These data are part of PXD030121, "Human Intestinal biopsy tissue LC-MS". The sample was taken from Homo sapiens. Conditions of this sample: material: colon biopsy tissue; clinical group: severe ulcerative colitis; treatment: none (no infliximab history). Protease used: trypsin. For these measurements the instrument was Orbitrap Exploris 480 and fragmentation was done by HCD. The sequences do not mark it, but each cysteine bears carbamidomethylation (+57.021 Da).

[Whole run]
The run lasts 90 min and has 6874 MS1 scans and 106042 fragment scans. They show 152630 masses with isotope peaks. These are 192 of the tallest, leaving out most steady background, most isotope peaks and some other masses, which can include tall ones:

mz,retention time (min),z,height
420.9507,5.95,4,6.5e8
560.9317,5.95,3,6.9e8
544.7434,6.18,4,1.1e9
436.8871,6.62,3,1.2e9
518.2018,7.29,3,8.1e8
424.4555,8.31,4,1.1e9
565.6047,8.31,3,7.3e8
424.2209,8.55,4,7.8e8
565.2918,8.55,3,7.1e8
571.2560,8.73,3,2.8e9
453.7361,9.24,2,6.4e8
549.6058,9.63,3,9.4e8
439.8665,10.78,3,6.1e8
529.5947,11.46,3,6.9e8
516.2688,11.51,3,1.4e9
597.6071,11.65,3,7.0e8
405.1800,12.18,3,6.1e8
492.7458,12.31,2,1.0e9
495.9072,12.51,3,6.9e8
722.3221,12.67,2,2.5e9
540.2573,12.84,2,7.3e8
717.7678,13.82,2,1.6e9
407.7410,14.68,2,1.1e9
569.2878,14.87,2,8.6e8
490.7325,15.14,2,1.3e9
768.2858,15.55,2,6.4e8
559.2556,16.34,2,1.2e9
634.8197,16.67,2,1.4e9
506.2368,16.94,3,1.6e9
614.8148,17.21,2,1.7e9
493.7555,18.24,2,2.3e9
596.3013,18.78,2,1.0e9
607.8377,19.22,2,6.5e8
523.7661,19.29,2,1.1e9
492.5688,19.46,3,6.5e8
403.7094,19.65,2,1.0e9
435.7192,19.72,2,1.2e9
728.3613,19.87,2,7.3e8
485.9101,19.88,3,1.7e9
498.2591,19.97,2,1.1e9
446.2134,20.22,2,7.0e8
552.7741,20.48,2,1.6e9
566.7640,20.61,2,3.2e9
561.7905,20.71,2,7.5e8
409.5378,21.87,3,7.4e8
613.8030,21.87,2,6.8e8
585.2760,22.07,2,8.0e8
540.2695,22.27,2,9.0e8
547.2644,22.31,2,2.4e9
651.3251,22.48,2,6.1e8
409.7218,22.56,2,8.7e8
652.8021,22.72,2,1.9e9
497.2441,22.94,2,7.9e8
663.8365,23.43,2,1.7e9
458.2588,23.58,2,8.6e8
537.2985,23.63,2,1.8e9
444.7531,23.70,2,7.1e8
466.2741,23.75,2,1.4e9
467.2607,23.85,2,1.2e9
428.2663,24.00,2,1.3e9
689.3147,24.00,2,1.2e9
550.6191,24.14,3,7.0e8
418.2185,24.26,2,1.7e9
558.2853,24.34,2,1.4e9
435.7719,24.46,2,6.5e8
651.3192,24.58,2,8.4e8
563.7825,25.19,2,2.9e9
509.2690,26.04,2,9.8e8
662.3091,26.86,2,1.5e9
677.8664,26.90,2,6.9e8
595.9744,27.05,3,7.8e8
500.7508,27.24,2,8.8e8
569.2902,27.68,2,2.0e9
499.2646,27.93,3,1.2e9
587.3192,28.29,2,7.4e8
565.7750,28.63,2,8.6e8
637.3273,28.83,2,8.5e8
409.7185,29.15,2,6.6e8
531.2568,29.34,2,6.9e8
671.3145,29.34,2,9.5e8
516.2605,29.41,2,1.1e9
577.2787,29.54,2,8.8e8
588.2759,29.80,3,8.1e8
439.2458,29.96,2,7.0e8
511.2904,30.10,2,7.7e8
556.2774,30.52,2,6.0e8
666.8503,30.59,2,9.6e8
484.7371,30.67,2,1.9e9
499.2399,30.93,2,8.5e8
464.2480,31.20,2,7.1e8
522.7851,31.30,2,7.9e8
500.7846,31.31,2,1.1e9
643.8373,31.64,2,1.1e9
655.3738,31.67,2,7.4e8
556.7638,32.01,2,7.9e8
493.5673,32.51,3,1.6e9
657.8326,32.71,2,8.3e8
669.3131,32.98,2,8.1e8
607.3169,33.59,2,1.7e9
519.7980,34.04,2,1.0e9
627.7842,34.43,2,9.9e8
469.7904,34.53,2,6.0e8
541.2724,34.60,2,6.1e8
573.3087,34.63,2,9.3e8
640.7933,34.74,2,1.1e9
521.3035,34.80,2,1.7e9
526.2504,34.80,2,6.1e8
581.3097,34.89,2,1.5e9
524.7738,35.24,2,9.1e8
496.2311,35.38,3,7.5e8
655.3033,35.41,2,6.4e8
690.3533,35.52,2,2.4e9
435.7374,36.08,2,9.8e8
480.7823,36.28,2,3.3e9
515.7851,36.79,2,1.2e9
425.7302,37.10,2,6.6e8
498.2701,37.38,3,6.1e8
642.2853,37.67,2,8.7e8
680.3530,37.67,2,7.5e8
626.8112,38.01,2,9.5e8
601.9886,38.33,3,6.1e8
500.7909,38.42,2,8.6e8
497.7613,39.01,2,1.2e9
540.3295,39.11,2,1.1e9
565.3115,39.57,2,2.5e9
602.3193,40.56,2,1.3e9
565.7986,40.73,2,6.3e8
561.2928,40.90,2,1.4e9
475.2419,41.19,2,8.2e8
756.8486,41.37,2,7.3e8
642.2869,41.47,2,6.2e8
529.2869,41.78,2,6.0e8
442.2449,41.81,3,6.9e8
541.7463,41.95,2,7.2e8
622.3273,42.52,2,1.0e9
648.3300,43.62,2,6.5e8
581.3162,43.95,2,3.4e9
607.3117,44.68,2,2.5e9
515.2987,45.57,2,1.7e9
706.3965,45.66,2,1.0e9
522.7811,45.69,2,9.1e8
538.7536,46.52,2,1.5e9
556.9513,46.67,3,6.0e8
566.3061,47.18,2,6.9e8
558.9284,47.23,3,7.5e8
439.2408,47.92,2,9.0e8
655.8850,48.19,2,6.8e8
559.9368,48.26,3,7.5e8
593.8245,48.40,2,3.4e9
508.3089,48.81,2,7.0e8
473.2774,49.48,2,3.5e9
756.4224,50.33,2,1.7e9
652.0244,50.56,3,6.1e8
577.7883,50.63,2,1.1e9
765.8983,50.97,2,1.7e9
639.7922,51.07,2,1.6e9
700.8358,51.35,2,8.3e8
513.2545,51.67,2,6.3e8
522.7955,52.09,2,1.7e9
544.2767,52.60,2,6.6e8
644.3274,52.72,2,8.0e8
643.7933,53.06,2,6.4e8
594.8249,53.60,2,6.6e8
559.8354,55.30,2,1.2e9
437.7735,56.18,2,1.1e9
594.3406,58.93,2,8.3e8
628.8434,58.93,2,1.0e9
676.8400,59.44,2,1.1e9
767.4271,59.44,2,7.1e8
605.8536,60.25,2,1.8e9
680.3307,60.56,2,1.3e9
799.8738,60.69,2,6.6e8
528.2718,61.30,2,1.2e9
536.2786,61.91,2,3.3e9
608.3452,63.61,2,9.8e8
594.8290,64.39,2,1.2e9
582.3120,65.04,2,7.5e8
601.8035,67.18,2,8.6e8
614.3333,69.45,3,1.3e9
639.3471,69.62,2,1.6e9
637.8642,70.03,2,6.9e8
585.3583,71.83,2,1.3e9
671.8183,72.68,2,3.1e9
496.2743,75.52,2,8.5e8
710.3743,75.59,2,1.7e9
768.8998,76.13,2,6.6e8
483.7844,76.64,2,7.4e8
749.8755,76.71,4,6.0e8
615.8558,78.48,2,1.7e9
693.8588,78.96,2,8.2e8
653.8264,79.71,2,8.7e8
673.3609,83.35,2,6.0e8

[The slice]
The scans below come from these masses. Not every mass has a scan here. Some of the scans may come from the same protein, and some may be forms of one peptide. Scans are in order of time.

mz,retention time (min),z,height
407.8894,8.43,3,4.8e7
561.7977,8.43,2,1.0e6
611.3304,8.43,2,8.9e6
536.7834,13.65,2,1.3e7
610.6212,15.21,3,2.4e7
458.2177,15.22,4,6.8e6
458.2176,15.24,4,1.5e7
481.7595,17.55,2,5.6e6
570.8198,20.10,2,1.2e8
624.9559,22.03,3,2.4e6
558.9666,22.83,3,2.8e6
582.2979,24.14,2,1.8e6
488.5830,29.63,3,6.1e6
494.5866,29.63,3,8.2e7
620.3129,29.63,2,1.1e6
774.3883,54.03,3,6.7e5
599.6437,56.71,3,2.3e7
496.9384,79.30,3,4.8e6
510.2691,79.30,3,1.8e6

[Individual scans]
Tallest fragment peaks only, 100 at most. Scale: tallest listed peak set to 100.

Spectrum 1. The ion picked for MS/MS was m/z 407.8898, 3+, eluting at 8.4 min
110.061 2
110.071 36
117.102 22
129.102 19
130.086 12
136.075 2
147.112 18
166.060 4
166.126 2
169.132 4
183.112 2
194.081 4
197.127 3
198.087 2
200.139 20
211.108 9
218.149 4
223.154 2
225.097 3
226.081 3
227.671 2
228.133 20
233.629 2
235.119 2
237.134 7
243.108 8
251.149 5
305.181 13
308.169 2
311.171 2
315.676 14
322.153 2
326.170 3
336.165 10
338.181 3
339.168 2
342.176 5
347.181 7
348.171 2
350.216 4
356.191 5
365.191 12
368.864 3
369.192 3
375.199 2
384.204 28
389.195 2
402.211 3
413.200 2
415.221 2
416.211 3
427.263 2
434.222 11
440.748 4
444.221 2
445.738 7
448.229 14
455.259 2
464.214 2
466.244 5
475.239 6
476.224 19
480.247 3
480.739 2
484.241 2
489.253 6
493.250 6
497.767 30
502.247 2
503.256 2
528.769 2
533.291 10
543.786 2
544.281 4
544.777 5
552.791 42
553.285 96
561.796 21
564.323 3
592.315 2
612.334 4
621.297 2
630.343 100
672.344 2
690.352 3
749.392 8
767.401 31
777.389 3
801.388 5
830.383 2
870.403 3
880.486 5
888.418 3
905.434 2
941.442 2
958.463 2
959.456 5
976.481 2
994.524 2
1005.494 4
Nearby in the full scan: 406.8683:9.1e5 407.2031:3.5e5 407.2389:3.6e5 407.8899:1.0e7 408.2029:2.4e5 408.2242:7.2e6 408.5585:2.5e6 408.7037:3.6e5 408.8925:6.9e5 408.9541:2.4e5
Candidate sequences:
1) VQNIHPVESAK [near certain]
Explained peaks:
H immonium 110.071
y1-H2O 129.102
y1-NH3 130.086
y1 147.112
internal PV-CO 169.132
internal PV 197.127
a2 200.139
b2-NH3 211.108
y2 218.149
internal IH-CO 223.154
b2 228.133
internal HP 235.119
internal QN 243.108
internal IH 251.149
y3 305.181
y6++ 315.676
internal PVE 326.170
b3 342.176
internal QNI 356.191
internal NIH 365.191
y7-H2O++ 375.199
y7++ 384.204
parent-NH3+++ 402.211
internal PVES 413.200
y4-H2O 416.211
a4 427.263
y4 434.222
y8++ 440.748
b4 455.259
internal PVESA 484.241
y9-NH3++ 489.253
internal QNIH 493.250
y9++ 497.767
y5 533.291
y10-H2O++ 552.791
y10-NH3++ 553.285
y10++ 561.796
a5 564.323
b5 592.315
y6-H2O 612.334
y6 630.343
b6-NH3 672.344
y7-H2O 749.392
y7 767.401
y8 880.486
y9 994.524

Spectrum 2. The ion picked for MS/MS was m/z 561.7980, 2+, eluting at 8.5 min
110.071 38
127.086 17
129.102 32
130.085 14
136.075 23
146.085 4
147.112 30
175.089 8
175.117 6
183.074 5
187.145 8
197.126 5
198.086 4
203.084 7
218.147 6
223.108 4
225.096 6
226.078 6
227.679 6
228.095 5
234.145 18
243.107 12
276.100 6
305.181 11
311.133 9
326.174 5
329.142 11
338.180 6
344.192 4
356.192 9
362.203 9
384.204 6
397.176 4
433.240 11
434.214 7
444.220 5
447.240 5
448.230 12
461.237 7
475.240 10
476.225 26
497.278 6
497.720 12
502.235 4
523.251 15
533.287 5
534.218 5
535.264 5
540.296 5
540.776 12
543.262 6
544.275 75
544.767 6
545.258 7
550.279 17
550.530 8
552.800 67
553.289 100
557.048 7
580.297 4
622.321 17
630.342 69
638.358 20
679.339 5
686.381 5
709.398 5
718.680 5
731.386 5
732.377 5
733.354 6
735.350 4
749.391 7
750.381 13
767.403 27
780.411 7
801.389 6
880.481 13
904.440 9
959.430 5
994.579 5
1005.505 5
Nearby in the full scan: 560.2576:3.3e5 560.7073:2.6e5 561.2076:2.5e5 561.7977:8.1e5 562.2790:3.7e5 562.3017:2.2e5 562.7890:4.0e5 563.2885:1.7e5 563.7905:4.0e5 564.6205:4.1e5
Against scan 1, the neutral mass is about 99.07 Da lighter. The two peak together, so the shorter may have broken off the longer in the ion source. Shared peaks include that scan's y1, y2, y3, y5, y6, y7, y7++ and y8. Shifted by that mass: scan 1's b3 to 243.107 (b2 here), b4 to 356.192 (b3 here).
Candidate sequences:
1) QNIHPVESAK [near certain]
Explained peaks:
H immonium 110.071
y1-H2O 129.102
y1-NH3 130.085
y1 147.112
internal PV 197.126
y2 218.147
b2-H2O 225.096
b2-NH3 226.078
b2 243.107
y3 305.181
b3-H2O 338.180
b3 356.192
y7++ 384.204
b8-H2O++ 444.220
b4-H2O 475.240
b4-NH3 476.225
y5 533.287
parent-NH3++ 553.289
y6 630.342
y7-H2O 749.391
y7-NH3 750.381
y7 767.403
b7-NH3 801.389
y8 880.481

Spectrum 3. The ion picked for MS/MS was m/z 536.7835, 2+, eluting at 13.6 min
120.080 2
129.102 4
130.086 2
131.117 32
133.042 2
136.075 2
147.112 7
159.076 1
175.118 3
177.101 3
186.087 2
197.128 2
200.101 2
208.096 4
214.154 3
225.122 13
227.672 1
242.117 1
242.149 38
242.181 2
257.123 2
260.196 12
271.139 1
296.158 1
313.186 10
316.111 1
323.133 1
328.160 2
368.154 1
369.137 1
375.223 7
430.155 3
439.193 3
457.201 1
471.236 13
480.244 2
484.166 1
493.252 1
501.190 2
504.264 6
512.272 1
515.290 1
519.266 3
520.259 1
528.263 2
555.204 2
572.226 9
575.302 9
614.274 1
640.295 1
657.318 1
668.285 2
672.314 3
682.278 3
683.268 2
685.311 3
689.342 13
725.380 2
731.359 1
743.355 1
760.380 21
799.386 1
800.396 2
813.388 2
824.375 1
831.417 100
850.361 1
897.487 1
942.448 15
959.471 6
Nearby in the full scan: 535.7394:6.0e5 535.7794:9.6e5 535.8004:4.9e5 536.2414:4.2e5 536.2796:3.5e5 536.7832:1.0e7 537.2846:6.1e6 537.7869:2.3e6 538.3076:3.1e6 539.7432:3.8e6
Candidate sequences:
1) LQAANAEDIK [near certain]
Explained peaks:
y1-H2O 129.102
y1-NH3 130.086
y1 147.112
internal AN 186.087
internal QA 200.101
a2 214.154
b2-NH3 225.122
b2 242.149
internal AAN 257.123
y2 260.196
internal QAA 271.139
b3-NH3 296.158
b3 313.186
internal AED 316.111
internal AANA 328.160
y3 375.223
internal NAED 430.155
y9-H2O++ 471.236
y9++ 480.244
y4 504.264
y5 575.302
y6-NH3 672.314
y6 689.342
y7-NH3 743.355
y7 760.380
y8 831.417
y9-NH3 942.448
y9 959.471

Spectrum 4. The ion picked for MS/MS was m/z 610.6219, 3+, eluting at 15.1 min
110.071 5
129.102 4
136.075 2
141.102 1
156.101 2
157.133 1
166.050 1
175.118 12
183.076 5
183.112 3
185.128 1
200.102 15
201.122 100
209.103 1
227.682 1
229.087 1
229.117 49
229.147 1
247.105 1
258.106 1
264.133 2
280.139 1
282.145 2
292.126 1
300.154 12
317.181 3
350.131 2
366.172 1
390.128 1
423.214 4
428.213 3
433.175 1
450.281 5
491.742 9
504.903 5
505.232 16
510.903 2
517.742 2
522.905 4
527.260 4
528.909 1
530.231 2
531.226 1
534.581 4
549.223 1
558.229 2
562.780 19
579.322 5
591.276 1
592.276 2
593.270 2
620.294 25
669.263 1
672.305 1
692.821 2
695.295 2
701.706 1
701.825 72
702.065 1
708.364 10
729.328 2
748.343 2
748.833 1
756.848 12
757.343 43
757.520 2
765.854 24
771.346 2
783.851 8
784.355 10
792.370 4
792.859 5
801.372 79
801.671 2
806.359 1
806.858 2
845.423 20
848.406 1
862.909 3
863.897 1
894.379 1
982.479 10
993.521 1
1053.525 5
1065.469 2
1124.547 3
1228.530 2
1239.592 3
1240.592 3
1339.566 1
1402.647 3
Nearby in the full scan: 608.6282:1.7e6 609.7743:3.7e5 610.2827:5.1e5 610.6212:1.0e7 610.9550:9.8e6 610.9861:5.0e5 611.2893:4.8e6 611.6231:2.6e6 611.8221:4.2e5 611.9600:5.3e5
Candidate sequences:
1) DLAQYDAAHHEEFKR [near certain]
Explained peaks:
H immonium 110.071
Y immonium 136.075
internal LA-CO 157.133
y1 175.118
internal LA 185.128
internal AQ 200.102
a2 201.122
internal AH 209.103
b2 229.117
internal DAA 258.106
internal QY-CO 264.133
internal AAH 280.139
b3-H2O 282.145
internal QY 292.126
b3 300.154
internal YDA 350.131
y6++ 423.214
b4 428.213
y3 450.281
y7++ 491.742
y12+++ 510.903
y8++ 527.260
y13+++ 534.581
y9++ 562.780
y4 579.322
b5 591.276
y10++ 620.294
y11-H2O++ 692.821
y11++ 701.825
y5 708.364
y12-H2O++ 756.848
y12-NH3++ 757.343
y12++ 765.854
y13-H2O++ 792.370
y13-NH3++ 792.859
y13++ 801.372
y6 845.423
y7 982.479
y8 1053.525
y9 1124.547
y10 1239.592
y10 13C 1240.592
y11 1402.647

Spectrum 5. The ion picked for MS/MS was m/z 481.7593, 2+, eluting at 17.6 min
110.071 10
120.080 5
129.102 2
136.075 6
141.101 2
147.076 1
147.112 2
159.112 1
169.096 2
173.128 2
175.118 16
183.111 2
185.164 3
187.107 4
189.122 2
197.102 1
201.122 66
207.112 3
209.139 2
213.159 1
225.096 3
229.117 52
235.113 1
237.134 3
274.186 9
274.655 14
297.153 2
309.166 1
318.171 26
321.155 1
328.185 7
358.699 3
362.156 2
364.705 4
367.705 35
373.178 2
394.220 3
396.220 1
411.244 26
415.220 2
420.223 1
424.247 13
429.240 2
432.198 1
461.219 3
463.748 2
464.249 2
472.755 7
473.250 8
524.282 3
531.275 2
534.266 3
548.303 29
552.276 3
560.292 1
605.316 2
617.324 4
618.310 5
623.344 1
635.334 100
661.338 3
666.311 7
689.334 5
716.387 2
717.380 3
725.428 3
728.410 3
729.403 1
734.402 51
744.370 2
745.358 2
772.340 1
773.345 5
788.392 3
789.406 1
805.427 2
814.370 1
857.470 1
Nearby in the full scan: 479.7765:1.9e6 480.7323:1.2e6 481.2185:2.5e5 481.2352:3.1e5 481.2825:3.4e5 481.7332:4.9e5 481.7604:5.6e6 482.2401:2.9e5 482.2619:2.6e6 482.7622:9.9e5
Candidate sequences:
1) DLVSHHVR [near certain]
Explained peaks:
H immonium 110.071
internal VS-CO 159.112
internal VS-H2O 169.096
y1 175.118
internal LV-CO 185.164
internal VS 187.107
internal SH-CO 197.102
a2 201.122
internal HV-CO 209.139
internal LV 213.159
internal SH 225.096
b2 229.117
internal HV 237.134
y2 274.186
y4++ 274.655
y5-H2O++ 309.166
y5++ 318.171
b3 328.185
y6-H2O++ 358.699
internal SHH 362.156
y6++ 367.705
y3-NH3 394.220
y3 411.244
b4 415.220
y7++ 424.247
parent-H2O++ 472.755
parent-NH3++ 473.250
a5 524.282
y4-NH3 531.275
b5-H2O 534.266
y4 548.303
b5 552.276
y5-H2O 617.324
y5-NH3 618.310
y5 635.334
a6 661.338
b6 689.334
y6-H2O 716.387
y6-NH3 717.380
y6 734.402

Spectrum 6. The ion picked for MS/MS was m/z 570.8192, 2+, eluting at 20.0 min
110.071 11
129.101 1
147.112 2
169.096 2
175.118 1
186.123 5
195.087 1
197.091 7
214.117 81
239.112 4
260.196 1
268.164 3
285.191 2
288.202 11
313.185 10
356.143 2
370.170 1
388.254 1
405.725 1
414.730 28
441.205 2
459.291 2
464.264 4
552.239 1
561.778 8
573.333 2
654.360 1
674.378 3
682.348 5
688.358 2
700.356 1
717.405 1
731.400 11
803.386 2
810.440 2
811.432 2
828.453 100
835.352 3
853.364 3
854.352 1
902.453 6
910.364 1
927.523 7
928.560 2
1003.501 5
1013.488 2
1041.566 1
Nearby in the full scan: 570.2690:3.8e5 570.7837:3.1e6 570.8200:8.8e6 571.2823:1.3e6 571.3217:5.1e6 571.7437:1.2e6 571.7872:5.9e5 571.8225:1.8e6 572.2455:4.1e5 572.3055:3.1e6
Candidate sequences:
1) VNVPGSQAQLK [near certain]
Explained peaks:
y1-H2O 129.101
y1 147.112
a2 186.123
b2-NH3 197.091
b2 214.117
y2 260.196
a3 285.191
b3 313.185
internal PGSQ 370.170
y3 388.254
y8-H2O++ 405.725
y8++ 414.730
internal PGSQA 441.205
y4 459.291
y9++ 464.264
y6 674.378
b7 682.348
y7 731.400
y8-H2O 810.440
y8-NH3 811.432
y8 828.453
y9 927.523
y10 1041.566
Apparently also in the isolation window: HTVDDGLDIR/2 at m/z 570.78, with y1 175.118, b2 239.112, y2 288.202, y5 573.333, y6 688.358, y7 803.386, b8 853.364, y8 902.453, y9 1003.501

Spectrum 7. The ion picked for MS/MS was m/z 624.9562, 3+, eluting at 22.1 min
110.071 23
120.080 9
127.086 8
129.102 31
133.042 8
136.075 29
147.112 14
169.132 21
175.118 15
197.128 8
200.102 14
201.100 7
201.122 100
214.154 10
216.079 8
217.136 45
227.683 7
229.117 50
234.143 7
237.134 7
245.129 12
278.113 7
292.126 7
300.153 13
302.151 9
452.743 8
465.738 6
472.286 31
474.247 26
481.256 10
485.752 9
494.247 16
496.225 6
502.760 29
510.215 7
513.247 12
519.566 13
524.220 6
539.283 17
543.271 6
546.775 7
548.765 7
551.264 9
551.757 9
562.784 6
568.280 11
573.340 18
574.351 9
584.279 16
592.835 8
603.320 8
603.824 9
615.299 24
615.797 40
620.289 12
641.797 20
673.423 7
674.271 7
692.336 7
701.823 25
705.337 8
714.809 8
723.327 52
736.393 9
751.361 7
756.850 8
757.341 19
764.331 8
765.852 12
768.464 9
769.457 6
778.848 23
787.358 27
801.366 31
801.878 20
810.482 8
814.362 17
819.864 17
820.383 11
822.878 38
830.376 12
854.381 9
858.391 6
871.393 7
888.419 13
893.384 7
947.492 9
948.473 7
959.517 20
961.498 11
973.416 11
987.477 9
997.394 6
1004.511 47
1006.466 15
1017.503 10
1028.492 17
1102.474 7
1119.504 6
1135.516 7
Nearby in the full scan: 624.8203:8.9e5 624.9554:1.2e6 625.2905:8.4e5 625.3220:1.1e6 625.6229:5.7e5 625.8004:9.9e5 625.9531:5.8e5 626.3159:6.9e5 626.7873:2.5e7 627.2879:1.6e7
Compared with scan 4, this peptide measures about 43.00 Da heavier. The peaks in common include that scan's b2, b3 and y1. Moved by the same mass, divided by the ion's charge: that scan's y6 to 888.419, y7++ to 513.247, y8++ to 548.765, y9++ to 584.279, y10++ to 641.797.
Candidate sequences:
1) DLAQYDAAHHEEFK[Carbamyl]R [very likely]
Explained peaks:
H immonium 110.071
F immonium 120.080
Y immonium 136.075
y1 175.118
a2 201.122
b2 229.117
b3 300.153
y7++ 513.247
y8++ 548.765
y9++ 584.279
y10++ 641.797
y11-NH3++ 714.809
y11++ 723.327
b13++ 764.331
y12-NH3++ 778.848
y12++ 787.358
y13-NH3++ 814.362
y13++ 822.878
y6-NH3 871.393
y6 888.419

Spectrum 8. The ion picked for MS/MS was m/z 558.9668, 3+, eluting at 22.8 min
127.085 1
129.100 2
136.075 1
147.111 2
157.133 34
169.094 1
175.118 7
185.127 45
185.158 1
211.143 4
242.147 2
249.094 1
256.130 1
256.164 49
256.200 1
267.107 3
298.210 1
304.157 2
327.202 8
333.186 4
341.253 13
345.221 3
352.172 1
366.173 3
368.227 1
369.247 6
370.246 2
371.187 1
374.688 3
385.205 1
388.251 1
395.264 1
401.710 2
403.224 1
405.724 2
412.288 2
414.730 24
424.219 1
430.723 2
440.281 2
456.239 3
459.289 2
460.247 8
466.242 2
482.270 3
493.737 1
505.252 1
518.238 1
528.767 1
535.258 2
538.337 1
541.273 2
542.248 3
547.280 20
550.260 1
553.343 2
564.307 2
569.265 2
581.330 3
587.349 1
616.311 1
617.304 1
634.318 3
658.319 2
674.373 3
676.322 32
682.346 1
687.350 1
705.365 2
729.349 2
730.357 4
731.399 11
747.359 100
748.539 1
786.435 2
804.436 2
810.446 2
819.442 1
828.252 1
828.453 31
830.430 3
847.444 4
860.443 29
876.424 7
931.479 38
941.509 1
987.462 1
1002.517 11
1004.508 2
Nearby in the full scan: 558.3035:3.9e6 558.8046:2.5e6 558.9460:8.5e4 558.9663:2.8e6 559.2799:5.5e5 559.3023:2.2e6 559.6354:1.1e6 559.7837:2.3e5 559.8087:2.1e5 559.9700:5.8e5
Compared with scan 6, this peptide measures about 534.25 Da heavier. Recurring here: scan 6's y1, y3, y4, y6, y7, y8 and y8++. Shifted by that mass: that scan's b3 to 847.444 (b7 here).
Candidate sequences:
1) EHPK[Carbamyl]VNVPGSQAQLK [very likely]
Explained peaks:
y1-H2O 129.100
y1 147.111
b2-H2O 249.094
b2 267.107
b6-NH3++ 366.173
b6++ 374.688
y3 388.251
y8-H2O++ 405.724
y8++ 414.730
b7++ 424.219
y4 459.289
b4-NH3 518.238
b4 535.258
y5 587.349
b5-H2O 616.311
b5-NH3 617.304
b5 634.318
y6 674.373
b6-H2O 730.357
y7 731.399
y8-H2O 810.446
a7 819.442
y8 828.453
b7 847.444

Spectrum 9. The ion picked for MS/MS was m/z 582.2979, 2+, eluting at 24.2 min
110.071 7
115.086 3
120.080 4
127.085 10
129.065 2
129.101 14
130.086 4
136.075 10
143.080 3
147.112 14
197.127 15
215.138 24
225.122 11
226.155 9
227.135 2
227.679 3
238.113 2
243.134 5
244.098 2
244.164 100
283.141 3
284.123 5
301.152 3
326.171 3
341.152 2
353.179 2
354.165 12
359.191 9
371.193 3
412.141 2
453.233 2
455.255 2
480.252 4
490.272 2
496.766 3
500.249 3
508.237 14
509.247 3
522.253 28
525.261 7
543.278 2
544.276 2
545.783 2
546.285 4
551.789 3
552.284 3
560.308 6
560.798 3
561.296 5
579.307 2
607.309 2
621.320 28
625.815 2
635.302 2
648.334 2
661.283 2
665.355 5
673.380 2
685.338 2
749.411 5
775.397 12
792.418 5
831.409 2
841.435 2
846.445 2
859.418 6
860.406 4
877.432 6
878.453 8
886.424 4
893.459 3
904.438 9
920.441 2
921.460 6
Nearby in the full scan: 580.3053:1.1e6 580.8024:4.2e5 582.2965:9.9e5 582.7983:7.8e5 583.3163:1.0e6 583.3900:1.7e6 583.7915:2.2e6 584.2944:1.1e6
Candidate sequences:
1) ELEK[Carbamyl]VYDPK [very likely]
Explained peaks:
y1-H2O 129.101
y1-NH3 130.086
Y immonium 136.075
y1 147.112
a2 215.138
b2-H2O 225.122
y2-H2O 226.155
y2-NH3 227.135
b2 243.134
y2 244.164
internal EK[Carbamyl]-H2O 283.141
internal EK[Carbamyl] 301.152
b3-H2O 354.165
y3 359.191
b8-H2O++ 500.249
b8++ 509.247
y4 522.253
b4-H2O 525.261
b4 543.278
y5 621.320
y6-NH3 775.397
y6 792.418
y7-NH3 904.438
b7 920.441
y7 921.460

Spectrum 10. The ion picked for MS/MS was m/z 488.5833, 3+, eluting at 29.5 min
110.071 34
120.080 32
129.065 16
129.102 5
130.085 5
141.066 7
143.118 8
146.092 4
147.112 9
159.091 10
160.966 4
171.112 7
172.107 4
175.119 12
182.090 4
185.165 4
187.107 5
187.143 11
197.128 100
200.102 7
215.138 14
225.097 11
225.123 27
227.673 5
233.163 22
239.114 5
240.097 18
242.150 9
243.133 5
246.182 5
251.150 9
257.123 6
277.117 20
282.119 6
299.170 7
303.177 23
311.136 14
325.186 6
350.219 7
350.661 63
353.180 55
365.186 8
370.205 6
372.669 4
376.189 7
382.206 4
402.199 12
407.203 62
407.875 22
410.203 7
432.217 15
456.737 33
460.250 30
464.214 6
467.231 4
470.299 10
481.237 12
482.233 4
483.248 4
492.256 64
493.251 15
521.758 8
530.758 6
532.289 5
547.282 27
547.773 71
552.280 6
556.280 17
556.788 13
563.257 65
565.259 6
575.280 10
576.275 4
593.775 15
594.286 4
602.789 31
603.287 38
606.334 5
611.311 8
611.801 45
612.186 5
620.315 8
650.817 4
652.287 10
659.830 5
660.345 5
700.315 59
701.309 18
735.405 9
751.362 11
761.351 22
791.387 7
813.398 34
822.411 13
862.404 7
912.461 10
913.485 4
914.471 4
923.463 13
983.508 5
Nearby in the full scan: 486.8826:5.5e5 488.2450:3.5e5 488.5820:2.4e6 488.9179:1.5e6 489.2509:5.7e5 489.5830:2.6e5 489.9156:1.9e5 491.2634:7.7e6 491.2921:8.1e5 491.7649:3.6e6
Candidate sequences:
1) [Glu->pyro-Glu]-ELQQAVLHMEQR [likely]
Explained peaks:
H immonium 110.071
internal AV-CO 143.118
internal AV 171.112
internal QA-CO 172.107
y1 175.119
a2 197.128
internal QA 200.102
b2 225.123
internal LQ 242.150
internal LH 251.150
internal QQ 257.123
internal QAV 299.170
y2 303.177
a3 325.186
internal VLH 350.219
y5++ 350.661
b3 353.180
internal LQQ 370.205
y6++ 407.203
y3 432.217
y7++ 456.737
b4-NH3 464.214
b4 481.237
y8-H2O++ 483.248
y8++ 492.256
y9-H2O++ 547.282
y9-NH3++ 547.773
b5 552.280
y9++ 556.280
y4 563.257
y10-H2O++ 611.311
y10-NH3++ 611.801
y10++ 620.315
y5 700.315
y6 813.398
y7 912.461
y8 983.508

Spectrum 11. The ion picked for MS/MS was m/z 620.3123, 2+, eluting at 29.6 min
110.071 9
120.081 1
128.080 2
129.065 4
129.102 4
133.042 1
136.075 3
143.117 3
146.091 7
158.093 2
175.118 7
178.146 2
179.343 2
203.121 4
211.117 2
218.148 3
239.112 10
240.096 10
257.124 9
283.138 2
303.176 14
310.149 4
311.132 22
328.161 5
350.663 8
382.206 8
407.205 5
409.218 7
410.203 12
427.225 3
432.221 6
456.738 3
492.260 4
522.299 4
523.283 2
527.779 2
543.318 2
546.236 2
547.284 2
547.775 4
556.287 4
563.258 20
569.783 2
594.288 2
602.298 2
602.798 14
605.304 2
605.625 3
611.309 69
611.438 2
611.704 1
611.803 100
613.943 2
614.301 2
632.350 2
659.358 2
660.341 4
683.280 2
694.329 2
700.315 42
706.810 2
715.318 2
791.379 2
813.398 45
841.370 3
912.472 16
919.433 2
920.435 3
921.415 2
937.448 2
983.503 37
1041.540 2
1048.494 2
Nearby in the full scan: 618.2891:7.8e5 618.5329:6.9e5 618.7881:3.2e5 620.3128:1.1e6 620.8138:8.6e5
Candidate sequences:
1) QQAVLHMEQR [near certain]
Explained peaks:
H immonium 110.071
y1-NH3 158.093
y1 175.118
b2-H2O 239.112
b2-NH3 240.096
b2 257.124
y2 303.176
b3-H2O 310.149
b3-NH3 311.132
b3 328.161
y5++ 350.663
y6++ 407.205
b4-H2O 409.218
b4-NH3 410.203
b4 427.225
y3 432.221
y7++ 456.738
y8++ 492.260
b5-H2O 522.299
b5-NH3 523.283
y4-NH3 546.236
y9-H2O++ 547.284
y9-NH3++ 547.775
y9++ 556.287
y4 563.258
parent-H2O++ 611.309
parent-NH3++ 611.803
b6-H2O 659.358
b6-NH3 660.341
y5-NH3 683.280
y5 700.315
b7-NH3 791.379
y6 813.398
y7 912.472
b8-H2O 919.433
b8-NH3 920.435
b8 937.448
y8 983.503
b9-NH3 1048.494

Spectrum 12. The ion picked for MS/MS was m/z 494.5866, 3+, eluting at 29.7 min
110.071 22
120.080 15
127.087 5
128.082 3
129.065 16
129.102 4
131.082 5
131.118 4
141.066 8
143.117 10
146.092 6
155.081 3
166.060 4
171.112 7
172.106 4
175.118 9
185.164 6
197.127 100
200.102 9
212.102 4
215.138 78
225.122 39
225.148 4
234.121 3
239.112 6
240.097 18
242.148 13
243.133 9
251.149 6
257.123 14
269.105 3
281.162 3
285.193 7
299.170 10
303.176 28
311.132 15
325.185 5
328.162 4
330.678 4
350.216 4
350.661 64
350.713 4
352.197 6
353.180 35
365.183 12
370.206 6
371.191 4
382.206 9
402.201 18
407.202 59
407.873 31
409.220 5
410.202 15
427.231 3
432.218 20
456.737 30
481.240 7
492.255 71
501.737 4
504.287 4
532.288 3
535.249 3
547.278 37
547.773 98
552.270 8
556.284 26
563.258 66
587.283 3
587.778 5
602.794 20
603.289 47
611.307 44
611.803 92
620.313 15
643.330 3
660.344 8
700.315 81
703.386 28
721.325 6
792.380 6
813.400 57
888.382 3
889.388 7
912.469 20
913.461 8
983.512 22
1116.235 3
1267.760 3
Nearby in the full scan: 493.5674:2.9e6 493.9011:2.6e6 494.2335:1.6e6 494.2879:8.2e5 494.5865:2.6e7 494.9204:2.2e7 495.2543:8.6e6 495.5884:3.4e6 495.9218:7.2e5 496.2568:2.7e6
Relative to scan 11, the neutral mass is about 242.13 Da heavier. The two peak together, so the shorter may have broken off the longer in the ion source. The peaks in common include scan 11's y5++, y6, y6++, y7, y7++, y8, y8++ and y9++.
Candidate sequences:
1) ELQQAVLHMEQR [near certain]
Explained peaks:
H immonium 110.071
internal AV-CO 143.117
internal AV 171.112
internal QA-CO 172.106
y1 175.118
internal QA 200.102
a2 215.138
b2-H2O 225.122
internal LQ 242.148
b2 243.133
internal LH 251.149
internal QQ 257.123
internal HM 269.105
internal QAV 299.170
y2 303.176
internal QQA 328.162
internal VLH 350.216
y5++ 350.661
b3-H2O 353.180
internal LQQ 370.206
b3 371.191
y6++ 407.202
y3 432.218
y7++ 456.737
b4-H2O 481.240
y8++ 492.255
y9-H2O++ 547.278
y9-NH3++ 547.773
b5-H2O 552.270
y9++ 556.284
y4 563.258
y10-H2O++ 611.307
y10-NH3++ 611.803
y10++ 620.313
y5 700.315
y6 813.400
y7 912.469
y8 983.512

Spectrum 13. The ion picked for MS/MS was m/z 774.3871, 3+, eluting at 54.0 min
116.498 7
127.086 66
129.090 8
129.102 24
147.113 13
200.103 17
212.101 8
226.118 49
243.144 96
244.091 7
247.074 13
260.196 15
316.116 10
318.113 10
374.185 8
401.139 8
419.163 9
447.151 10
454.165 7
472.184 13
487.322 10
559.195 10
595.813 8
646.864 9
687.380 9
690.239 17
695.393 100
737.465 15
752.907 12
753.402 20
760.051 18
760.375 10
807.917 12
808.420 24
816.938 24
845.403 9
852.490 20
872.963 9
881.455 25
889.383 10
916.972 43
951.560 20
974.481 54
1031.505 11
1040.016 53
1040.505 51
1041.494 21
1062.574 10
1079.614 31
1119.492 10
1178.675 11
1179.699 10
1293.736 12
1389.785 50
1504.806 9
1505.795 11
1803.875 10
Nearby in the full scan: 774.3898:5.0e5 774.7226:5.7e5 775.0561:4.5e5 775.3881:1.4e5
Candidate sequences:
1) AK[Carbamyl]MDAEQDPNVQVDHLNLLK [very likely]
Explained peaks:
y1-H2O 129.102
y1 147.113
internal PN 212.101
b2-NH3 226.118
b2 243.144
internal QD 244.091
internal MD 247.074
y2 260.196
internal MDA 318.113
b3 374.185
internal MDAE 447.151
b4-NH3 472.184
y4 487.322
y11++ 646.864
y12++ 695.393
y6 737.465
y13++ 752.907
y13++ 13C 753.402
y14-NH3++ 808.420
y14++ 816.938
y7 852.490
y15++ 881.455
y16++ 916.972
y8 951.560
y17++ 974.481
y18++ 1040.016
y9 1079.614
y10 1178.675
y12 1389.785
y13 1504.806

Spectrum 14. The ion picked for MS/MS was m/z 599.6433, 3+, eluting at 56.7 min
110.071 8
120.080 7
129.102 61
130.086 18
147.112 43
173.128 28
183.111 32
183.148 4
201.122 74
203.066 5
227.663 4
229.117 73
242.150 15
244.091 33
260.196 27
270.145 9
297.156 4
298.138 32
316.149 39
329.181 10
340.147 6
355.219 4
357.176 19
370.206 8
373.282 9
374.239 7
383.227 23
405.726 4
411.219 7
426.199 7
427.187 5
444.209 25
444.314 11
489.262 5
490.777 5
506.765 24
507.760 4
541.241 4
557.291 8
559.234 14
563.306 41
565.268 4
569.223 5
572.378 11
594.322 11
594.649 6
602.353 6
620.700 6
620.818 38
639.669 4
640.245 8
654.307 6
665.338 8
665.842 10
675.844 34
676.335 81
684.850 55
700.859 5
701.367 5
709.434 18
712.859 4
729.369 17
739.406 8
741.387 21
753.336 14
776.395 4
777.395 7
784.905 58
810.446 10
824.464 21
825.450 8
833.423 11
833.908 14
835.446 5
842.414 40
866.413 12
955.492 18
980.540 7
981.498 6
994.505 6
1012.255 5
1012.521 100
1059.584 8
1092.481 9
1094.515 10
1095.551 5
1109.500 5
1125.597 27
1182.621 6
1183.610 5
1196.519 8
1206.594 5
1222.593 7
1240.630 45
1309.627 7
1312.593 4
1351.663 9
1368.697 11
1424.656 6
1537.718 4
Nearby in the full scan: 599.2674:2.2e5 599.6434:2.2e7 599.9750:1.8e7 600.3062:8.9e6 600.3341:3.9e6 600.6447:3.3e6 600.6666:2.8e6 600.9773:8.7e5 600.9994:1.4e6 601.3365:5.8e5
Candidate sequences:
1) LDSLQDIGMDHQALLK [near certain]
Explained peaks:
H immonium 110.071
y1-H2O 129.102
y1-NH3 130.086
y1 147.112
a2 201.122
internal DS 203.066
b2 229.117
internal LQ 242.150
internal QD 244.091
y2 260.196
b3-H2O 298.138
b3 316.149
internal SLQ 329.181
y6++ 355.219
internal LQD 357.176
y3 373.282
b4-H2O 411.219
internal DSLQ 444.209
y4 444.314
y9++ 506.765
b5 557.291
y10++ 563.306
y5 572.378
y11++ 620.818
b6-H2O 654.307
y12-H2O++ 675.844
y12-NH3++ 676.335
y12++ 684.850
y6 709.434
y13++ 741.387
y14-NH3++ 776.395
y14++ 784.905
y7 824.464
y15-H2O++ 833.423
y15-NH3++ 833.908
b8 842.414
y8 955.492
y9-H2O 994.505
y9 1012.521
y10 1125.597
y11 1240.630
y12-NH3 1351.663
y12 1368.697
b13 1424.656
b14 1537.718

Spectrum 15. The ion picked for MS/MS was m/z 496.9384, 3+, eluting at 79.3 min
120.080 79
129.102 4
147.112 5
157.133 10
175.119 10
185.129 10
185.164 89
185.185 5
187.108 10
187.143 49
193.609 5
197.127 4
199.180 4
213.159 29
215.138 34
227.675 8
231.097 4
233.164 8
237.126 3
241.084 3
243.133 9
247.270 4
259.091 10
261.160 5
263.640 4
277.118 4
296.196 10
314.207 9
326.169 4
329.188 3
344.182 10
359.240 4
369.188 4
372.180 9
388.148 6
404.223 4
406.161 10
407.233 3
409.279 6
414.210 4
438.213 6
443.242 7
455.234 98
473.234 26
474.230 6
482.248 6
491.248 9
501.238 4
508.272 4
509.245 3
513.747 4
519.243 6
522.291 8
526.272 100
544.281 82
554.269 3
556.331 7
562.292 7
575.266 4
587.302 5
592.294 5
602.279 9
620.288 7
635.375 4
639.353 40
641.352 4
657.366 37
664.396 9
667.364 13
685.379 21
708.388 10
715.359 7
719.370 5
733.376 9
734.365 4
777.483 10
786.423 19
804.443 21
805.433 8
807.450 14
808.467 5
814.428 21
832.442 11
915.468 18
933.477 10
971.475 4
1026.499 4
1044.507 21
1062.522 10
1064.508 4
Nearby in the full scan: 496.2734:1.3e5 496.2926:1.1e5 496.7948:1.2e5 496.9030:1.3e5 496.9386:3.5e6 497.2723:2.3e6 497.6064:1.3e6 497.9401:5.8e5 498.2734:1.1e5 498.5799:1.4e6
Candidate sequences: no reliable match

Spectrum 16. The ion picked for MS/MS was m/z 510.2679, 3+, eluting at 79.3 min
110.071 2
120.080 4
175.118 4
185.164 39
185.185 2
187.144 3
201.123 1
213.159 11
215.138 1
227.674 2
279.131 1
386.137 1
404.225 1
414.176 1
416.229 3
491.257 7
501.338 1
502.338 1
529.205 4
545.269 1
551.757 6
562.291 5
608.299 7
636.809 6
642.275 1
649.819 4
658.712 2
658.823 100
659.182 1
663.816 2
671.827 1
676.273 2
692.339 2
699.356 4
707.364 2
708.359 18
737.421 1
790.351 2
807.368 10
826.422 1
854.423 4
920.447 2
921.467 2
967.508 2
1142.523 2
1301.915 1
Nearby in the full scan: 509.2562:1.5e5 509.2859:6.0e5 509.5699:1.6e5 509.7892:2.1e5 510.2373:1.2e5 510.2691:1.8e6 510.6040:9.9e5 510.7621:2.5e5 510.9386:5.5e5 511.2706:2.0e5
Candidate sequences:
1) LVTLEEFLASTQR plus a sodium ion in place of a proton (+21.982 Da), site not determined [very likely]
Explained peaks:
F immonium 120.080
y1 175.118
a2 185.164
internal TL-CO 187.144
internal VT 201.123
b2 213.159
internal TL 215.138
y3 404.225
y4 491.257
y5-NH3 545.269
y9++ 551.757
y5 562.291
y10++ 608.299
y11-H2O++ 649.819
y11++ 658.823
y12-H2O++ 699.356
b6 707.364
y12++ 708.359
b7 854.423
b8 967.508

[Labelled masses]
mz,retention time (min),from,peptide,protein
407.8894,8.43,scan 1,VQNIHPVESAK,NUCB2
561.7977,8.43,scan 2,QNIHPVESAK,NUCB2
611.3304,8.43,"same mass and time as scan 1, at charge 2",VQNIHPVESAK,NUCB2
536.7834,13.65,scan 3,LQAANAEDIK,NUCB1
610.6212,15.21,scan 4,DLAQYDAAHHEEFKR,NUCB1
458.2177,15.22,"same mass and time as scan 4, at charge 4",DLAQYDAAHHEEFKR,NUCB1
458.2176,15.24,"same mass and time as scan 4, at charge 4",DLAQYDAAHHEEFKR,NUCB1
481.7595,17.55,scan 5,DLVSHHVR,NUCB2
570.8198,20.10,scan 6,VNVPGSQAQLK,NUCB1
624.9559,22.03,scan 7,DLAQYDAAHHEEFK[Carbamyl]R,NUCB1
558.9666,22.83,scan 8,EHPK[Carbamyl]VNVPGSQAQLK,NUCB1
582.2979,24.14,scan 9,ELEK[Carbamyl]VYDPK,NUCB1 (or a close relative)
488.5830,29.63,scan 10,[Glu->pyro-Glu]-ELQQAVLHMEQR (uncertain),"NUCB1, if the peptide is right"
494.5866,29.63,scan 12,ELQQAVLHMEQR,NUCB1
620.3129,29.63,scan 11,QQAVLHMEQR,NUCB1
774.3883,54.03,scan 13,AK[Carbamyl]MDAEQDPNVQVDHLNLLK,NUCB1
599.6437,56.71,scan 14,LDSLQDIGMDHQALLK,NUCB2
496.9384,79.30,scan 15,unassigned,-
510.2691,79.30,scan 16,"LVTLEEFLASTQR plus a sodium ion in place of a proton (+21.982 Da), site not determined",NUCB1

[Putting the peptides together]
- Scans 1, 2, 5 and 14: 4 peptides of Nucleobindin-2 (NUCB2, P80303). These scans cover residues 34-44, 93-100 and 122-137 of its 420 residues.
- Scans 3, 4, 6, 7, 8, 9, 11, 12, 13 and 16: 9 peptides of Nucleobindin-1 (NUCB1, Q02818). These scans cover residues 72-81, 117-136, 164-178, 215-229, 272-280, 311-323 and 388-399 of its 461 residues. 1 of the peptides could also come from a close relative. Scan 10 may belong here too.